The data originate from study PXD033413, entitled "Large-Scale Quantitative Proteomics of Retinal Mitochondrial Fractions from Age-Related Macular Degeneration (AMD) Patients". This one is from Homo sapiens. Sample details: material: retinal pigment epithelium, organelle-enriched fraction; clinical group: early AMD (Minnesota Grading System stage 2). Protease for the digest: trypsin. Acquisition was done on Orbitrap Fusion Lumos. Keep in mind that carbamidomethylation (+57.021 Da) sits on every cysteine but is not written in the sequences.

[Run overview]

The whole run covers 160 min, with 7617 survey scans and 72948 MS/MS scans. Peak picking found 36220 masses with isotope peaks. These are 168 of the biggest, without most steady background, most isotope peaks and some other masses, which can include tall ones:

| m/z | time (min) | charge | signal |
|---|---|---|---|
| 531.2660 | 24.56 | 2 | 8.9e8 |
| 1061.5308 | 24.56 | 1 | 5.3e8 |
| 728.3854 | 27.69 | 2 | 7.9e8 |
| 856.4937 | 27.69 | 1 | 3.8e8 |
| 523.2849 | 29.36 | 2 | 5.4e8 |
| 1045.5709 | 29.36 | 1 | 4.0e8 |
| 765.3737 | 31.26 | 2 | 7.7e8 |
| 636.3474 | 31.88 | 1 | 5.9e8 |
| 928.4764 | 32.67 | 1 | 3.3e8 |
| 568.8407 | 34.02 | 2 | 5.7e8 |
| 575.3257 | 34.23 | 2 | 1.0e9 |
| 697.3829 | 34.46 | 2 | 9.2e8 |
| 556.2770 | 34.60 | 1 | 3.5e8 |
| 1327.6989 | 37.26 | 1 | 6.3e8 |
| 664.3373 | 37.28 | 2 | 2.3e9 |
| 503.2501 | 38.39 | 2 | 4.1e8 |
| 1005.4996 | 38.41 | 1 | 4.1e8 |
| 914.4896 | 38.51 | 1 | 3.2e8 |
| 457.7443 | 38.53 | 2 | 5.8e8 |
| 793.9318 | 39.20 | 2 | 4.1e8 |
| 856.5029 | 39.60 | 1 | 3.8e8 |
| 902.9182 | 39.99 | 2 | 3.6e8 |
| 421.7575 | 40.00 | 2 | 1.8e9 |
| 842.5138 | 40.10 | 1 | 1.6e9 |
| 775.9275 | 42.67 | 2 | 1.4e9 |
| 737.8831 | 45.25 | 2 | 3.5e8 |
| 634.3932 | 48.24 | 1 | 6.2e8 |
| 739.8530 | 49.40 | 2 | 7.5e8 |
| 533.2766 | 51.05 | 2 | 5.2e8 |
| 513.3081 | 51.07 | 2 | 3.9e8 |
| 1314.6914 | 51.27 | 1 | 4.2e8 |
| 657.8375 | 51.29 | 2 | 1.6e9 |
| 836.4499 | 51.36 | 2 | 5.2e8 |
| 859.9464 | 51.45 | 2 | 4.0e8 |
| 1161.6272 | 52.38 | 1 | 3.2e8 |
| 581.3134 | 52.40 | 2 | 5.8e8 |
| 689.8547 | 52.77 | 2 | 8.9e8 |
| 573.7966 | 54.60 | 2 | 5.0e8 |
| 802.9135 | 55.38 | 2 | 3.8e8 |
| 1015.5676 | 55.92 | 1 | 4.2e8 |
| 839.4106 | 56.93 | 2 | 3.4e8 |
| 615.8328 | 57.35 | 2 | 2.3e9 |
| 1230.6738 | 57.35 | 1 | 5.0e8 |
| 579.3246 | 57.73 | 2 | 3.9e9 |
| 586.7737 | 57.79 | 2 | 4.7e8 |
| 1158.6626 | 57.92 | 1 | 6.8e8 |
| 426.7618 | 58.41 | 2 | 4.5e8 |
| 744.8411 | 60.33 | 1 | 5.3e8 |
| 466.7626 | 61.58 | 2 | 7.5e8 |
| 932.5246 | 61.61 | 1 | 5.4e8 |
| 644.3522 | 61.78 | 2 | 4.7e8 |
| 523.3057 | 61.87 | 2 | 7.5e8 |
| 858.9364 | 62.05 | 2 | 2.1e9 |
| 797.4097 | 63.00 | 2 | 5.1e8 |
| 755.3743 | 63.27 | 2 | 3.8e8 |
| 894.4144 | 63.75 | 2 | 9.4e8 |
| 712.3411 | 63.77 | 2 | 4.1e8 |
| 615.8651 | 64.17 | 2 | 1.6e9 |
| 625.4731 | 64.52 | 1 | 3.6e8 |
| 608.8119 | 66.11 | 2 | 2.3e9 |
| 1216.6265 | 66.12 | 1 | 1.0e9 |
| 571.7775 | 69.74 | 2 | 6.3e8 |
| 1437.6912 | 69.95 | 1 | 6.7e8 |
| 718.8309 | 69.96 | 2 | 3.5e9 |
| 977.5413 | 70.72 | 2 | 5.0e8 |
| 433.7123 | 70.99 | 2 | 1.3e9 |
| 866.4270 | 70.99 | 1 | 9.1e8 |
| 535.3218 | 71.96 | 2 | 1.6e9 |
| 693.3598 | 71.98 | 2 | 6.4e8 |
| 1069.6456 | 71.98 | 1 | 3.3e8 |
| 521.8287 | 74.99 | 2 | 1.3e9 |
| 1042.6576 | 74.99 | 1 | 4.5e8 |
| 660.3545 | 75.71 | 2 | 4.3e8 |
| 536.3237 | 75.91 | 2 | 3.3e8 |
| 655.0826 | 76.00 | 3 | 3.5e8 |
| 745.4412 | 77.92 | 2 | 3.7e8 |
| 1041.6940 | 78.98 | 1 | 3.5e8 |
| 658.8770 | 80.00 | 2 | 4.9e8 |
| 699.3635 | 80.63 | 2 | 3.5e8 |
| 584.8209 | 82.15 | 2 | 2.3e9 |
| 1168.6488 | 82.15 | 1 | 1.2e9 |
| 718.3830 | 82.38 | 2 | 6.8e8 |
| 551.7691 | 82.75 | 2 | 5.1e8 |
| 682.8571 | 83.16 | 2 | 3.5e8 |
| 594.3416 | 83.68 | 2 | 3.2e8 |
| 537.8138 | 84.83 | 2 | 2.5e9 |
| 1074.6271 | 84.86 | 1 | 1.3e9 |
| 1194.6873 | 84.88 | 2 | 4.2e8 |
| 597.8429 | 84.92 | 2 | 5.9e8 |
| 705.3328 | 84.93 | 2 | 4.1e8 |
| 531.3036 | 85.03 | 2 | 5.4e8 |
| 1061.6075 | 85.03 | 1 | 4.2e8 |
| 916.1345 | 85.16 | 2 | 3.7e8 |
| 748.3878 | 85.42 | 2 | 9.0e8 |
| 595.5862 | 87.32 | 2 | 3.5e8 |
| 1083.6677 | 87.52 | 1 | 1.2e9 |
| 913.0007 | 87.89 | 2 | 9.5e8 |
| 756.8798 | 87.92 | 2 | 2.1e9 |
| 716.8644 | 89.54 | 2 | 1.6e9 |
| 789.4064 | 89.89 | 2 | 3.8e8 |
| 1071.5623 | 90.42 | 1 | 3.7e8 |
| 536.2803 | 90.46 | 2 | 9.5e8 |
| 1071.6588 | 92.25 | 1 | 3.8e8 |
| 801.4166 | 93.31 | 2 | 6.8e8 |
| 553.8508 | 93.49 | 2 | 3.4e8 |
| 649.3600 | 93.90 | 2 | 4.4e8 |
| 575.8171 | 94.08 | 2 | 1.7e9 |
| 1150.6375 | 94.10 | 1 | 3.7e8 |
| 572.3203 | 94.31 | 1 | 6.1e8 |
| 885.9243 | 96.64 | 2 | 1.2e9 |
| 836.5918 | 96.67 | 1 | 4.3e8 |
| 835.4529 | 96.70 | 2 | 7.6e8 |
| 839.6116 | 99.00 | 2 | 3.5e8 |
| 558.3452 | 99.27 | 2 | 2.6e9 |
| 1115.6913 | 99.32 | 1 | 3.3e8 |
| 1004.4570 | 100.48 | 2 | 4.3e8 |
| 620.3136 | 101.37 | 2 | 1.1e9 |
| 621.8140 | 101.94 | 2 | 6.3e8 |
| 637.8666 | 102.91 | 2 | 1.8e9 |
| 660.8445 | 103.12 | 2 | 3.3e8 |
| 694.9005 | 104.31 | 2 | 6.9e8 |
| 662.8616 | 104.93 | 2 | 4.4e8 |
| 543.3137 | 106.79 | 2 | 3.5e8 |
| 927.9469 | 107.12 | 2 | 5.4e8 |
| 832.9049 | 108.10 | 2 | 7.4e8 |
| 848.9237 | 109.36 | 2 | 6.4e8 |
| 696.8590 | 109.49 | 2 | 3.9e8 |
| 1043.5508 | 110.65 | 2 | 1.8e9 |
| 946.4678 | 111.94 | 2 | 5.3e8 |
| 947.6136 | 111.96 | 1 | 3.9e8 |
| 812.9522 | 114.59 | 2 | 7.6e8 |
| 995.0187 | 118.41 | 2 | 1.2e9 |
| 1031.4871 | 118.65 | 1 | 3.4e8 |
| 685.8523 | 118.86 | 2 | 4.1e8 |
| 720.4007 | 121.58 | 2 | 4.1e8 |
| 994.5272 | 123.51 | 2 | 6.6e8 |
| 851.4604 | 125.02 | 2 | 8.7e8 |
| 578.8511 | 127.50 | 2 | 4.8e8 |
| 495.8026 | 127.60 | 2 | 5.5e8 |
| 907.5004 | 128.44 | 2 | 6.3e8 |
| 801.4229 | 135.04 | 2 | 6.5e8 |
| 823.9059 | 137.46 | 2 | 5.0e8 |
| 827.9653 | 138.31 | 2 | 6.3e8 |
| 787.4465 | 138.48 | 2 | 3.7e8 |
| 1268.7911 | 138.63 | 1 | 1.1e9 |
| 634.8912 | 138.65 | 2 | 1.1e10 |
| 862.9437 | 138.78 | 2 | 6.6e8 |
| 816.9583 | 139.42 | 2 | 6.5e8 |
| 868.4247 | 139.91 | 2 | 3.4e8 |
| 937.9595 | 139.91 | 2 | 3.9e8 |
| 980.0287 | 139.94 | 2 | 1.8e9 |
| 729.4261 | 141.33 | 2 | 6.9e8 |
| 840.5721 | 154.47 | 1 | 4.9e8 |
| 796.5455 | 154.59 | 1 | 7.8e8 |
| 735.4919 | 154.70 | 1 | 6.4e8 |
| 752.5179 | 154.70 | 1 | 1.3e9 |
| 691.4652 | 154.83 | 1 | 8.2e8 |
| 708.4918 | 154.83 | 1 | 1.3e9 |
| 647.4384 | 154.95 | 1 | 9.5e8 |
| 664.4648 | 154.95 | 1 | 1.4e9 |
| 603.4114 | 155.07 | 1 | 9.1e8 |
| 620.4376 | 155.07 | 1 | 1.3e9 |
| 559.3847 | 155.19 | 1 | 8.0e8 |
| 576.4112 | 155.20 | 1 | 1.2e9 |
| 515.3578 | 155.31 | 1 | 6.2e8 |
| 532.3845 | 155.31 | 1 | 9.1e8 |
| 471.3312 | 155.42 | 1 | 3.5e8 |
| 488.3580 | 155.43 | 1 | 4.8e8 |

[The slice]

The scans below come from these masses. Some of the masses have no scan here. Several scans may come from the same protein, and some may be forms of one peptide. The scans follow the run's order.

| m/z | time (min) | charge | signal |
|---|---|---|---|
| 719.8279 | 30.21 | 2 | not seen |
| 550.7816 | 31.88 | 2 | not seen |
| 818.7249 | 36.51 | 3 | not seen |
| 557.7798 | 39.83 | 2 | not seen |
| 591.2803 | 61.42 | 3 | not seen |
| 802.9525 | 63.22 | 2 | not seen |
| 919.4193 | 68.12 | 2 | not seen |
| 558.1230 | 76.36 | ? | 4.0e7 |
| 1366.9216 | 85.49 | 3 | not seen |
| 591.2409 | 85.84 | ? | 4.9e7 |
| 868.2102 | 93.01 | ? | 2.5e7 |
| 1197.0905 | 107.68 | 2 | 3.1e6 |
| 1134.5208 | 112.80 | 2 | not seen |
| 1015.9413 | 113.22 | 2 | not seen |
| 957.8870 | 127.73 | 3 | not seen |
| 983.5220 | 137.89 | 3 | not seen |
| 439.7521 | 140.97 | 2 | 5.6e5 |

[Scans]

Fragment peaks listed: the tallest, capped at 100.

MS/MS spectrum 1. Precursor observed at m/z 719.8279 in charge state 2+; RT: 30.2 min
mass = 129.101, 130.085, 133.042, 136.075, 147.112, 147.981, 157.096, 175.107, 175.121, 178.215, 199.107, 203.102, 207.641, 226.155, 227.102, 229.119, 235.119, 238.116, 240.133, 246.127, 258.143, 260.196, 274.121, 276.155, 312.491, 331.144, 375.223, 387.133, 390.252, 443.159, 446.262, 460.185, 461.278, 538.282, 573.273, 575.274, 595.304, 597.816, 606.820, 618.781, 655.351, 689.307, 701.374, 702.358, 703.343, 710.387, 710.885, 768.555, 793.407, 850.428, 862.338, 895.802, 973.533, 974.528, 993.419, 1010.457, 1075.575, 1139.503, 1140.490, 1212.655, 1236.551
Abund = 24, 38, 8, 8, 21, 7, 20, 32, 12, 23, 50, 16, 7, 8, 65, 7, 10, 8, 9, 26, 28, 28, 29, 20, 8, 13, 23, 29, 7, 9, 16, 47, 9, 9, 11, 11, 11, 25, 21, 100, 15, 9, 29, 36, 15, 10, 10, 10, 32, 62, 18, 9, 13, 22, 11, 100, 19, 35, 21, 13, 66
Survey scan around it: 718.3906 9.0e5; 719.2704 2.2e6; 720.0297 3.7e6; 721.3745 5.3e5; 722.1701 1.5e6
Best match: TTPECGPTGYVEK, probability 0.99
Protein: Protein JTB (JTB, O76095)
Marked peaks:
129.101,y_1-18
130.085,y_1-17
133.042,Imm-C(cam)
136.075,Imm-Y
147.112,y_1
175.107,a_2
199.107,int. TP
203.102,b_2
227.102,int. PE
229.119,int. VE
258.143,y_2-18
276.155,y_2
375.223,y_3
387.133,int. PEC
538.282,y_4
595.304,y_5
618.781,y_11^2
793.407,y_7
850.428,y_8
1010.457,y_9
1139.503,y_10
1236.551,y_11

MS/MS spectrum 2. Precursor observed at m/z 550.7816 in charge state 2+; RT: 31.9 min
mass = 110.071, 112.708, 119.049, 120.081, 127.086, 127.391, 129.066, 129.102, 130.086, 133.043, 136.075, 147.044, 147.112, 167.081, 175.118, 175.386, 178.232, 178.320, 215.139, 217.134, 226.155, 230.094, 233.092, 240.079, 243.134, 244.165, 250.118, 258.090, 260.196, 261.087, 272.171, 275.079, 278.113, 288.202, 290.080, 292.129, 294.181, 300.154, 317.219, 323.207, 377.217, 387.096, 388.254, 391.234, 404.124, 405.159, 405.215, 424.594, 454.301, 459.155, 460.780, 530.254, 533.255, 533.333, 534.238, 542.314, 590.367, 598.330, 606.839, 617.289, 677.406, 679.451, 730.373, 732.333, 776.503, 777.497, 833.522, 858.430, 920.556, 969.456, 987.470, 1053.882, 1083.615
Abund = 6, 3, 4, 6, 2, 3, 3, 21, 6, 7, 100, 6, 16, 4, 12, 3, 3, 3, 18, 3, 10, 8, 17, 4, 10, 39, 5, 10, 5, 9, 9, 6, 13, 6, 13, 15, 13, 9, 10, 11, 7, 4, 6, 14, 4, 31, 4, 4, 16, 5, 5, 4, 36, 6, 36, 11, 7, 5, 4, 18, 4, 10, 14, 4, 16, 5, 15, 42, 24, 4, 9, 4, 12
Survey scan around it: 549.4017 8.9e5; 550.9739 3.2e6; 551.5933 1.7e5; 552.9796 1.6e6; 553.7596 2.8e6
Best match: LEGALSEEPR, probability 0.99
Protein: Ankyrin-1 (ANK1, P16157)
Marked peaks:
175.118,y_1
215.139,a_2
243.134,b_2
272.171,y_2
300.154,b_3
530.254,y_4
617.289,y_5
730.373,y_6
858.430,y_8
969.456,y_9-18
987.470,y_9
Probably co-isolated: YNCEYSGPPKPLPK (3+), giving y_1 147.112, y_2 244.165, b_2 278.113, y_4 454.301, y_6 679.451, y_7 776.503, y_8 833.522, y_9 920.556, y_10 1083.615

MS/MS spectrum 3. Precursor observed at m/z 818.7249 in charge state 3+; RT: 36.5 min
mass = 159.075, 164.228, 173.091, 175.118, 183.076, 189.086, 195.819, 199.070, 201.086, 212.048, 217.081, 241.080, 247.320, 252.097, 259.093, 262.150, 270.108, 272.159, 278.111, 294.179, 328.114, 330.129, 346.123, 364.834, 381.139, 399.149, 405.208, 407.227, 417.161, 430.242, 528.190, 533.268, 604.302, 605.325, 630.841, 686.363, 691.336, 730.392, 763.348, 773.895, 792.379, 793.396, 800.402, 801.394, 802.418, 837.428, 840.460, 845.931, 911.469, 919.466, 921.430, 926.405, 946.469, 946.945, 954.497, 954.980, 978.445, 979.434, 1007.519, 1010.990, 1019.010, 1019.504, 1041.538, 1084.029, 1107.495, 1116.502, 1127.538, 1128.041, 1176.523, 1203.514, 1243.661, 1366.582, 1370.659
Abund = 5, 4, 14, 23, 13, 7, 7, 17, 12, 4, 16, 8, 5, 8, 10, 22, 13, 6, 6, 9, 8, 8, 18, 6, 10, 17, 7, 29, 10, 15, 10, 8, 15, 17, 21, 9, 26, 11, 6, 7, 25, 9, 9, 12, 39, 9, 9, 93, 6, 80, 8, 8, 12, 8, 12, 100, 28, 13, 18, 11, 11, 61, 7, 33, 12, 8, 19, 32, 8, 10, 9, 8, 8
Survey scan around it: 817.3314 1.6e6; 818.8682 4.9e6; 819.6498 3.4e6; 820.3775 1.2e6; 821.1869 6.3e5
Best match: EASEEAFSGSAQPRPPSVVHESR, probability 0.99
Protein: 2-oxoglutarate dehydrogenase-like, mitochondrial (OGDHL, Q9ULD0)
Marked peaks:
173.091,a_2
175.118,y_1
183.076,b_2-18
189.086,int. SE-28
199.070,int. SE-18
201.086,b_2
217.081,int. SE
241.080,int. EE-18
259.093,int. EE
262.150,y_2
270.108,b_3-18
328.114,int. SEE-18
330.129,int. EEA
346.123,int. SEE
399.149,b_4-18
417.161,b_4
528.190,b_5-18
630.841,y_11^2
686.363,y_12-17^2
730.392,y_13^2
773.895,y_14^2
802.418,y_15^2
837.428,y_16-17^2
845.931,y_16^2
919.466,y_17^2
946.469,y_18-17^2
954.980,y_18^2
1007.519,y_9
1010.990,y_19-17^2
1019.504,y_19^2
1084.029,y_20^2
1127.538,y_21^2
1128.041,y_21^2+i
1243.661,y_11-17
Probably co-isolated: TGLYNYYDDEKEK (2+), giving b_2 159.075, b_3 272.159, y_6 763.348, y_7 926.405, y_9 1203.514, y_10 1366.582

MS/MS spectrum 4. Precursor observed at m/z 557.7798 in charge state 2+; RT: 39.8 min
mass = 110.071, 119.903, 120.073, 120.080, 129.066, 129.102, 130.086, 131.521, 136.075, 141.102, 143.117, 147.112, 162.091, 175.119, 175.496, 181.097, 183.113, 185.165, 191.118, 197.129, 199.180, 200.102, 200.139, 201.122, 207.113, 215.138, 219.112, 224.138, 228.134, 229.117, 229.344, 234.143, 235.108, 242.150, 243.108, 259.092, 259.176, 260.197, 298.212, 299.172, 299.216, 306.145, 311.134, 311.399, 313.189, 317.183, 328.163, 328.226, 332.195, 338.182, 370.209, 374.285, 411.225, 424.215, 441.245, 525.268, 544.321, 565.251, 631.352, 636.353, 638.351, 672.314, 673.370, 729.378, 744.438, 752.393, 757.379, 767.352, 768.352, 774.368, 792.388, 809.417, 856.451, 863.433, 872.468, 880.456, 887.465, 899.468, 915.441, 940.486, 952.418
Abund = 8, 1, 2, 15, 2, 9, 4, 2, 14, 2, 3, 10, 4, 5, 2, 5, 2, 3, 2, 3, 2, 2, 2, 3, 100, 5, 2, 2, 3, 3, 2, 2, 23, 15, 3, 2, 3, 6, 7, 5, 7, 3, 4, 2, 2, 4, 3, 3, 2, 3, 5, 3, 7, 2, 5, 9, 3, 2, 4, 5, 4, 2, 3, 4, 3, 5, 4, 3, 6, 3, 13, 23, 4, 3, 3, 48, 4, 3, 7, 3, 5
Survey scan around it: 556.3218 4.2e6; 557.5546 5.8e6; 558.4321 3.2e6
Best match: SFAGNLNTYK, probability 0.99
Protein: ATP-dependent 6-phosphofructokinase, platelet type (PFKP, Q01813)
Marked peaks:
120.080,Imm-F
129.066,int. AG
129.102,y_1-18
130.086,y_1-17
136.075,Imm-Y
147.112,y_1
191.118,int. FA-28
200.139,int. NL-28
207.113,a_2
219.112,int. FA
228.134,int. NL
235.108,b_2
243.108,int. AGN
306.145,b_3
411.225,y_3
525.268,y_4
638.351,y_5
752.393,y_6
792.388,y_7-17
809.417,y_7
863.433,y_8-17
880.456,y_8

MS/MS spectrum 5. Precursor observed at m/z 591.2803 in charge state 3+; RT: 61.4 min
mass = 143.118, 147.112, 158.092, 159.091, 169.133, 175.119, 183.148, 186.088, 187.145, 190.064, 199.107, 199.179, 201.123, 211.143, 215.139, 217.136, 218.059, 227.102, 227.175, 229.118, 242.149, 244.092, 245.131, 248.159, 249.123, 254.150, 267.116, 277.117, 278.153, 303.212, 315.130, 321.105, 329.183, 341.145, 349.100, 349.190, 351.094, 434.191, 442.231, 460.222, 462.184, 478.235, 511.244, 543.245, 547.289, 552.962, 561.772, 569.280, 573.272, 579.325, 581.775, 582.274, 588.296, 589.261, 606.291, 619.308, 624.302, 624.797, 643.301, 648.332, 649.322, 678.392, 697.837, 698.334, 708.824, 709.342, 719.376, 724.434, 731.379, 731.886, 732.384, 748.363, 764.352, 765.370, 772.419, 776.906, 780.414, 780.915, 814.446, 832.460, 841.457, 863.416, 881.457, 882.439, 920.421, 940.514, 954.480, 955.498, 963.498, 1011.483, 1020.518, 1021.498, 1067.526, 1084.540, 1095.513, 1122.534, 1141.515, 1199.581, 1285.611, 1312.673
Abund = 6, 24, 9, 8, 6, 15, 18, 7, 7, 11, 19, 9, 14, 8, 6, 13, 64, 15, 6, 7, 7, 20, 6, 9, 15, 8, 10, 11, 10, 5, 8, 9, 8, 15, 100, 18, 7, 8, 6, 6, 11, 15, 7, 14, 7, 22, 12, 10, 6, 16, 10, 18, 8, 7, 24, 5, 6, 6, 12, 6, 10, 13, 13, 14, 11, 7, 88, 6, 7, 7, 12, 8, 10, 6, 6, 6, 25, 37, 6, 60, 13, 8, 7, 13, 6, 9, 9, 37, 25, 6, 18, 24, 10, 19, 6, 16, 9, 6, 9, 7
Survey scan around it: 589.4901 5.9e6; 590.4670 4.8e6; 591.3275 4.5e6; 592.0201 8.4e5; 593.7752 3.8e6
Best match: FETPGVMQFSSEEKR, probability 0.90
Protein: 2-oxoglutarate dehydrogenase-like, mitochondrial (OGDHL, Q9ULD0)
Marked peaks:
158.092,y_1-17
175.119,y_1
249.123,a_2
277.117,b_2
303.212,y_2
648.332,y_5
649.322,y_11^2
697.837,y_12^2
698.334,y_12^2+i
748.363,y_13^2
882.439,y_7
1141.515,y_9
Probably co-isolated: GADIMYTGTVDCWRK (3+), giving y_1 147.112, b_3 244.092, y_5 764.352, y_6 863.416, y_9 1122.534

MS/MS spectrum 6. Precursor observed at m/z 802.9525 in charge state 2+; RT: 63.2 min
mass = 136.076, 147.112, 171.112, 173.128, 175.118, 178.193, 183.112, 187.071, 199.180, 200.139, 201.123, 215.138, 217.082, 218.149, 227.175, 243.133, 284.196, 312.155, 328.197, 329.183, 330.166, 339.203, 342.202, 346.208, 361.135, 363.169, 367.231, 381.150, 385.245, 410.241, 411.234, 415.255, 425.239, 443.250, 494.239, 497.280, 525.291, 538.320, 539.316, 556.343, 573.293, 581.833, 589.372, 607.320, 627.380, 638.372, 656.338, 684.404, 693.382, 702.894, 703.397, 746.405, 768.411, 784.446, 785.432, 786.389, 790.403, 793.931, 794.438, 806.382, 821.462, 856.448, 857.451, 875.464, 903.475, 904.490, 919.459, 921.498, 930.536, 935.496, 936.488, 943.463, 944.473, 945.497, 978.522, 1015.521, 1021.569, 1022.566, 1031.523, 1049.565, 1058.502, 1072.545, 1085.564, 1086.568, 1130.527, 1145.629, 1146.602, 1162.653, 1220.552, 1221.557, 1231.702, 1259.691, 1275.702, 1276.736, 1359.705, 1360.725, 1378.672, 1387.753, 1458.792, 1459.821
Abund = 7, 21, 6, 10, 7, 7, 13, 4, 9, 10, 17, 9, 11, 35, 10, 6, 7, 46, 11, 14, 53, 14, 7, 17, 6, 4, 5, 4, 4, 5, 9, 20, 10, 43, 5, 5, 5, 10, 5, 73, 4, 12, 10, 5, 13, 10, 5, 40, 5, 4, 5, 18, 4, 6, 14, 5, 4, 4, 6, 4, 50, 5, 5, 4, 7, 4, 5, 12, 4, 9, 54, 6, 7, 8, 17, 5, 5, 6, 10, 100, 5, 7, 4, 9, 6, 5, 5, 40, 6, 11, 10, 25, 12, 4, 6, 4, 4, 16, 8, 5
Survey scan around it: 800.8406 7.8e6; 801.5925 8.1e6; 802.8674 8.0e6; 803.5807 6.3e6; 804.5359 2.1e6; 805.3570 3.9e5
Best match: ISEILLDHGAPIQAK, probability 0.99
Protein: Ankyrin-1 (ANK1, P16157)
Marked peaks:
147.112,y_1
173.128,a_2
183.112,b_2-18
199.180,int. IL-28
200.139,y_2-18
201.123,b_2
215.138,int. EI-28
217.082,int. SE
218.149,y_2
227.175,int. IL
243.133,int. EI
312.155,b_3-18
328.197,y_3-18
329.183,y_3-17
330.166,b_3
339.203,int. PIQ
342.202,int. LLD
346.208,y_3
381.150,int. DHGA
410.241,int. APIQ
411.234,y_8^2
415.255,a_4
425.239,b_4-18
443.250,b_4
538.320,b_5-18
539.316,y_5-17
581.833,y_11^2
627.380,y_6
638.372,y_12^2
684.404,y_7
702.894,y_13^2
703.397,y_13^2+i
746.405,y_14^2
784.446,b_7
794.438,precursor-17^2
821.462,y_8
919.459,y_9-17
921.498,b_8
936.488,y_9
978.522,b_9
1021.569,a_10
1022.566,a_10+i
1049.565,b_10
1145.629,y_11-17
1146.602,b_11
1162.653,y_11
1231.702,a_12
1259.691,b_12
1387.753,b_13
1458.792,b_14

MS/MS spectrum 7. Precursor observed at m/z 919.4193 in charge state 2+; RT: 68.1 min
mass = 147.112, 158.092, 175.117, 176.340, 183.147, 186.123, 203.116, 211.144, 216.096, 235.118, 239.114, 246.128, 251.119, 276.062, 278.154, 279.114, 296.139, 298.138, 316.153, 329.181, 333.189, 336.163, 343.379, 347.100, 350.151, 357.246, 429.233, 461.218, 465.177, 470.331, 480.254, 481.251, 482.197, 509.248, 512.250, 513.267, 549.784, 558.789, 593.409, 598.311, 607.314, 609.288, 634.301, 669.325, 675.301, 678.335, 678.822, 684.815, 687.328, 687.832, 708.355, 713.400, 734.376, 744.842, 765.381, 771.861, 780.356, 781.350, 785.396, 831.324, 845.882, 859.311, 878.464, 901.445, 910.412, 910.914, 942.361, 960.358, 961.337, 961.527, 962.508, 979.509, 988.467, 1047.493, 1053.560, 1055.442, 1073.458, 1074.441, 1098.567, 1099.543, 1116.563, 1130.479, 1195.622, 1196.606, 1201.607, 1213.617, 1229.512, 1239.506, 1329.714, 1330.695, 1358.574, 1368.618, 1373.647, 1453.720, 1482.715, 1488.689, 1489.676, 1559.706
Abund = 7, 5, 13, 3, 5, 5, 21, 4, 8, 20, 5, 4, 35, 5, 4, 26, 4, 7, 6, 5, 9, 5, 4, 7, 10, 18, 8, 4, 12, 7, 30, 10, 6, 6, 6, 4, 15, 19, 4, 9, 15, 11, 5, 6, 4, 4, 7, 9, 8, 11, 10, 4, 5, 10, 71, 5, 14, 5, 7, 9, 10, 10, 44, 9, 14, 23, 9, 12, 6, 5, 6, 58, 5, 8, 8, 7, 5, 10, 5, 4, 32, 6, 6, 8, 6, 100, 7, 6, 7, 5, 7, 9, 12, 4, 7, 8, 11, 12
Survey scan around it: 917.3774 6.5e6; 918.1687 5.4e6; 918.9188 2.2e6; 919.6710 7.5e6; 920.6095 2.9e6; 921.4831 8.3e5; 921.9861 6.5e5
Best match: FMADCPHTIGVEFGTR, probability 0.99
Protein: Ras-related protein Rab-14 (RAB14, P61106)
Marked peaks:
158.092,y_1-17
175.117,y_1
235.118,int. PH
239.114,int. HT
251.119,a_2
276.062,int. DC
279.114,b_2
316.153,y_3-17
333.189,y_3
336.163,int. PHT
347.100,int. ADC
350.151,b_3
465.177,b_4
480.254,y_4
481.251,y_9-18^2
549.784,y_10-18^2
558.789,y_10^2
598.311,y_11-18^2
607.314,y_11^2
609.288,y_5
678.335,y_12-18^2
678.822,y_12-17^2
687.328,y_12^2
687.832,y_12^2+i
708.355,y_6
744.842,y_13^2
765.381,y_7
771.861,y_14-17^2
780.356,y_14^2
831.324,a_7
845.882,y_15^2
859.311,b_7
878.464,y_8
910.412,precursor-18^2
910.914,precursor-17^2
942.361,b_8-18
960.358,b_8
979.509,y_9
1055.442,b_9-18
1073.458,b_9
1098.567,y_10-18
1099.543,y_10-17
1116.563,y_10
1130.479,b_10
1195.622,y_11-18
1196.606,y_11-17
1213.617,y_11
1229.512,b_11
1358.574,b_12
1373.647,y_12
1488.689,y_13
1559.706,y_14
Probably co-isolated: NVTGHYISPFHDIPLK (2+), giving y_1 147.112, y_3 357.246, y_4 470.331, y_9 1053.560, y_11 1329.714, b_12 1368.618

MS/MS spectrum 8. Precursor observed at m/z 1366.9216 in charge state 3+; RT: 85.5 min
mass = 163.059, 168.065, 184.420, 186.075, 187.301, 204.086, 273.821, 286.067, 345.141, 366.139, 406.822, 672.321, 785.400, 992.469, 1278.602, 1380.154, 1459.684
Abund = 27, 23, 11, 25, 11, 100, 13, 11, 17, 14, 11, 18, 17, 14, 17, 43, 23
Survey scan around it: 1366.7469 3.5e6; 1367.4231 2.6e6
Best match: unknown

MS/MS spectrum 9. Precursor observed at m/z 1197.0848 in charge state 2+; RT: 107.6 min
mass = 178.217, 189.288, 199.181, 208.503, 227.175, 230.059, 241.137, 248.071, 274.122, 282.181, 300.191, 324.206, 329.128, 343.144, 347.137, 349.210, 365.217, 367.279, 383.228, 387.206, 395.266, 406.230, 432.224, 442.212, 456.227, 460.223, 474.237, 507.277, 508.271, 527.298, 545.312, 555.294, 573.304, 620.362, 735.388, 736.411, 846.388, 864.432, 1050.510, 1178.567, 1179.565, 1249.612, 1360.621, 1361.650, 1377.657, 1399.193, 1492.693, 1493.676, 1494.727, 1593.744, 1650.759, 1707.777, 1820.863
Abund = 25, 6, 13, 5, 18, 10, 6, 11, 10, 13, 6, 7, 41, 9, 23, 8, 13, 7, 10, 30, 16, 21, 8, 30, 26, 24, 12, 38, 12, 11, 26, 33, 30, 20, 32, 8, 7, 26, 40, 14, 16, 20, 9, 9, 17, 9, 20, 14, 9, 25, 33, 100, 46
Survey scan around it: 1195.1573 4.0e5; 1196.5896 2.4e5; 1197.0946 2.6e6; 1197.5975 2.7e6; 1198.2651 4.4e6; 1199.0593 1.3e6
Best match: LLCSVIGGTDQAQWEDITGTTK, probability 0.99
Protein: Ankyrin-1 (ANK1, P16157)
Marked peaks:
199.181,a_2
227.175,b_2
230.059,int. CS-18
248.071,int. CS
274.122,int. LC
282.181,int. SVI-18
300.191,int. SVI
329.128,int. CSV-18
347.137,int. CSV
349.210,y_3
387.206,b_3
406.230,y_4
456.227,b_4-18
460.223,int. LCSV
474.237,b_4
507.277,y_5
545.312,a_5
555.294,b_5-18
573.304,b_5
620.362,y_6
735.388,y_7
864.432,y_8
1050.510,y_9
1178.567,y_10
1179.565,y_10+i
1249.612,y_11
1377.657,y_12
1492.693,y_13
1593.744,y_14
1650.759,y_15
1707.777,y_16
1820.863,y_17

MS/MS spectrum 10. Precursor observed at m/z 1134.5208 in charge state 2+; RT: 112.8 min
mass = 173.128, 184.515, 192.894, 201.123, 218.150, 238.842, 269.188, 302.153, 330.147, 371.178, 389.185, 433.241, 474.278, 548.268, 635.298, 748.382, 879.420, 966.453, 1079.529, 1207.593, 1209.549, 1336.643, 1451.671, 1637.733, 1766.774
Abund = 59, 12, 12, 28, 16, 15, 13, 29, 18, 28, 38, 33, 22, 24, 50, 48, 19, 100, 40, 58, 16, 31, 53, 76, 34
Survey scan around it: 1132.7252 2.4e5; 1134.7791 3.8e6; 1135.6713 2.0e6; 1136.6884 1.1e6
Best match: SIMGLEGEDEGAISMLSDNTAK, probability 0.99
Protein: Sec1 family domain-containing protein 1 (SCFD1, Q8WVM8)
Marked peaks:
173.128,a_2
201.123,b_2
218.150,y_2
302.153,int. IMG
371.178,b_4-18
389.185,b_4
433.241,y_4
548.268,y_5
635.298,y_6
748.382,y_7
879.420,y_8
966.453,y_9
1079.529,y_10
1207.593,y_12
1336.643,y_13
1451.671,y_14
1637.733,y_16
1766.774,y_17

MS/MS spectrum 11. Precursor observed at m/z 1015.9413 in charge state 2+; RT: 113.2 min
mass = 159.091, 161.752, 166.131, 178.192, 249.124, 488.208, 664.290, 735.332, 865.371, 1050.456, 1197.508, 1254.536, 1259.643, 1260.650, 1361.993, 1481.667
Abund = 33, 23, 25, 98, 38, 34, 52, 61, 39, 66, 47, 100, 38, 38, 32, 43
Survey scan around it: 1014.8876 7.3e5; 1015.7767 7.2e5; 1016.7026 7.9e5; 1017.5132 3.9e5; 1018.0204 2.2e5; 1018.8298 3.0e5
Best match: EFSGENLGFWEACEDLK, probability 0.90
Protein: Regulator of G-protein signaling 9 (RGS9, O75916)
Marked peaks:
159.091,Imm-W
249.124,a_2
664.290,y_5
735.332,y_6
1050.456,y_8
1197.508,y_9
1254.536,y_10
1481.667,y_12

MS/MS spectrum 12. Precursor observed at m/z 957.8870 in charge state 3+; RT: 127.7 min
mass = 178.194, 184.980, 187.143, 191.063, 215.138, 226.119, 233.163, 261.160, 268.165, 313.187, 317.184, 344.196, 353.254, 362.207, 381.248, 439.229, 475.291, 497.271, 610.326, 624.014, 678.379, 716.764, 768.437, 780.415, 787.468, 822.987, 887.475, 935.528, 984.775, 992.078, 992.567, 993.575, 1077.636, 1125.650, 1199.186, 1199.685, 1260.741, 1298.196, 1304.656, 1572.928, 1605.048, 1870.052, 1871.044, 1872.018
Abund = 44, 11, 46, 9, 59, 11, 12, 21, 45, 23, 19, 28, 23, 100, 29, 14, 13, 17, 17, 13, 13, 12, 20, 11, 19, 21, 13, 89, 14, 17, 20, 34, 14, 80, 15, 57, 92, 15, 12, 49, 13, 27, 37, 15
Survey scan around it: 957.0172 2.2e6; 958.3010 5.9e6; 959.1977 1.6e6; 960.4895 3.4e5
Best match: TLFIFPGLLPEAPSKPGLPKPQATVPR, probability 0.90
Protein: Protein GPR108 (GPR108, Q9NPR9)
Marked peaks:
187.143,a_2
215.138,b_2
226.119,int. PQ
233.163,int. LF-28
261.160,int. LF
268.165,int. PGL
313.187,int. PSK
344.196,b_3-18
362.207,b_3
381.248,int. PGLL
475.291,b_4
497.271,int. PQATV
768.437,y_7
935.528,y_18^2
992.078,y_19^2
993.575,y_9
1125.650,y_22^2
1199.186,y_23^2
1260.741,y_12
1572.928,y_15
1870.052,y_18
1871.044,y_18+i

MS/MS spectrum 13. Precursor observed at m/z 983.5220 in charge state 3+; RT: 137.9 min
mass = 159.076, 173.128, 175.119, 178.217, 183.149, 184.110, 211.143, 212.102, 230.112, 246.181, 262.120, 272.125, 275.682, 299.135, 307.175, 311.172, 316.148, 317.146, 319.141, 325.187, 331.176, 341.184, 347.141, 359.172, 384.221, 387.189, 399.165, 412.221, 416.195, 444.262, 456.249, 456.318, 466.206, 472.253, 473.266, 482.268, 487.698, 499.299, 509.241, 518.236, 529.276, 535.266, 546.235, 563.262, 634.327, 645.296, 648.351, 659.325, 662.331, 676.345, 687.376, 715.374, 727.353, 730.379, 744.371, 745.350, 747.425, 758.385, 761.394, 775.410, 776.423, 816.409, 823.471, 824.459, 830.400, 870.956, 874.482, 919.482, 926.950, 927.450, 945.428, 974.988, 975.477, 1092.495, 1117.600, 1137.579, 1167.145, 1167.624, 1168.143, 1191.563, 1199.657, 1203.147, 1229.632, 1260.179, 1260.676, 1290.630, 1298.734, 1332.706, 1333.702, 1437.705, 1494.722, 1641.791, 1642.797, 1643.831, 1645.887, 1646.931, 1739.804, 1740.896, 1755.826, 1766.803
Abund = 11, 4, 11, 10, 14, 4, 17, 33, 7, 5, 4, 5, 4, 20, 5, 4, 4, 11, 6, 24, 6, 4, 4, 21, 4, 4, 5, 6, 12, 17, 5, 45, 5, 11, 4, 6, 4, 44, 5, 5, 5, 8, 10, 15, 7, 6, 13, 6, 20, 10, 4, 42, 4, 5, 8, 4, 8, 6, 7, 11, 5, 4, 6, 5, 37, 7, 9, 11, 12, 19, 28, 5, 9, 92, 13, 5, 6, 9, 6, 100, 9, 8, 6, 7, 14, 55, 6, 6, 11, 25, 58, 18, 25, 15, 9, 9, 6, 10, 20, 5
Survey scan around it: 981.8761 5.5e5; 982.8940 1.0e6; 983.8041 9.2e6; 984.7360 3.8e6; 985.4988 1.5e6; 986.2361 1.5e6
Best match: TGASIDAVTESGLTPLHVASFMGHLPIVK, probability 0.90
Protein: Ankyrin-1 (ANK1, P16157)
Marked peaks:
159.076,b_2
212.102,b_3-18
230.112,b_3
246.181,y_2
299.135,b_4-18
317.146,b_4
412.221,b_5-18
456.318,y_4
715.374,b_8
816.409,b_9
823.471,y_15^2
927.450,b_10-18
1117.600,y_21^2
1167.145,y_22^2
1199.657,y_11
1260.179,y_24^2
1260.676,y_24^2+i
1298.734,y_12

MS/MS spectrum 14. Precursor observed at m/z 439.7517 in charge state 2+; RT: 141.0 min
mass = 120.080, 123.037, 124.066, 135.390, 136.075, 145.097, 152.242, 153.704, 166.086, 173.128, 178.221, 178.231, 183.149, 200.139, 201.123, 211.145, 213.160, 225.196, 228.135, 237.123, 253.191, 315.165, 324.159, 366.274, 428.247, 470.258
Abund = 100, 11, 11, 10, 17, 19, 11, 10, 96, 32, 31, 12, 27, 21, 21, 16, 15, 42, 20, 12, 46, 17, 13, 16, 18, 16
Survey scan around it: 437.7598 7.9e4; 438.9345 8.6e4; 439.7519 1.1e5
Best match: SLNILTAF, probability 0.98
Protein: Endoplasmic reticulum resident protein 29 (ERP29, P30040)
Marked peaks:
120.080,Imm-F
166.086,y_1
173.128,a_2
200.139,int. LN-28
201.123,b_2
228.135,int. LN
237.123,y_2
315.165,b_3
428.247,b_4

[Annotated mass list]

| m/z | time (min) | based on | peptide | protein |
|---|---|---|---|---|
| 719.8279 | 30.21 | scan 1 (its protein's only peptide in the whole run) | TTPECGPTGYVEK | JTB (rests on one peptide) |
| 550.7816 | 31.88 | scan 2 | LEGALSEEPR | ANK1 |
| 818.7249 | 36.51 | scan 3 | EASEEAFSGSAQPRPPSVVHESR | OGDHL |
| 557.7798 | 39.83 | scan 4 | SFAGNLNTYK | PFKP |
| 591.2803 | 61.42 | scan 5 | FETPGVMQFSSEEKR | OGDHL |
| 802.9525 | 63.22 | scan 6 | ISEILLDHGAPIQAK | ANK1 |
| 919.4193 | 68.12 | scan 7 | FMADCPHTIGVEFGTR | RAB14 |
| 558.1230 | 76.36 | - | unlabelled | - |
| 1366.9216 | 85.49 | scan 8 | unlabelled | - |
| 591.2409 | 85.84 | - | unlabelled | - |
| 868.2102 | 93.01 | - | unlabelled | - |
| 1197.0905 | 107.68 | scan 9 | LLCSVIGGTDQAQWEDITGTTK | ANK1 |
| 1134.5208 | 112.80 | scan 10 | SIMGLEGEDEGAISMLSDNTAK | SCFD1 |
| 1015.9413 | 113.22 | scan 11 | EFSGENLGFWEACEDLK | RGS9 |
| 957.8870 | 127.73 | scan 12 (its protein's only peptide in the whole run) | TLFIFPGLLPEAPSKPGLPKPQATVPR | GPR108 (rests on one peptide) |
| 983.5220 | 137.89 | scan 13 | TGASIDAVTESGLTPLHVASFMGHLPIVK | ANK1 |
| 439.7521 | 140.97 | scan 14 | SLNILTAF | ERP29 |

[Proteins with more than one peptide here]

- Scans 2, 6, 9 and 13: 4 peptides of Ankyrin-1 (ANK1, P16157). These scans cover residues 287-301, 393-421, 1172-1193 and 1602-1611 of its 1881 residues.
- Scans 3 and 5: 2 peptides of 2-oxoglutarate dehydrogenase-like, mitochondrial (OGDHL, Q9ULD0). These scans cover residues 76-98 and 225-239 of its 1010 residues.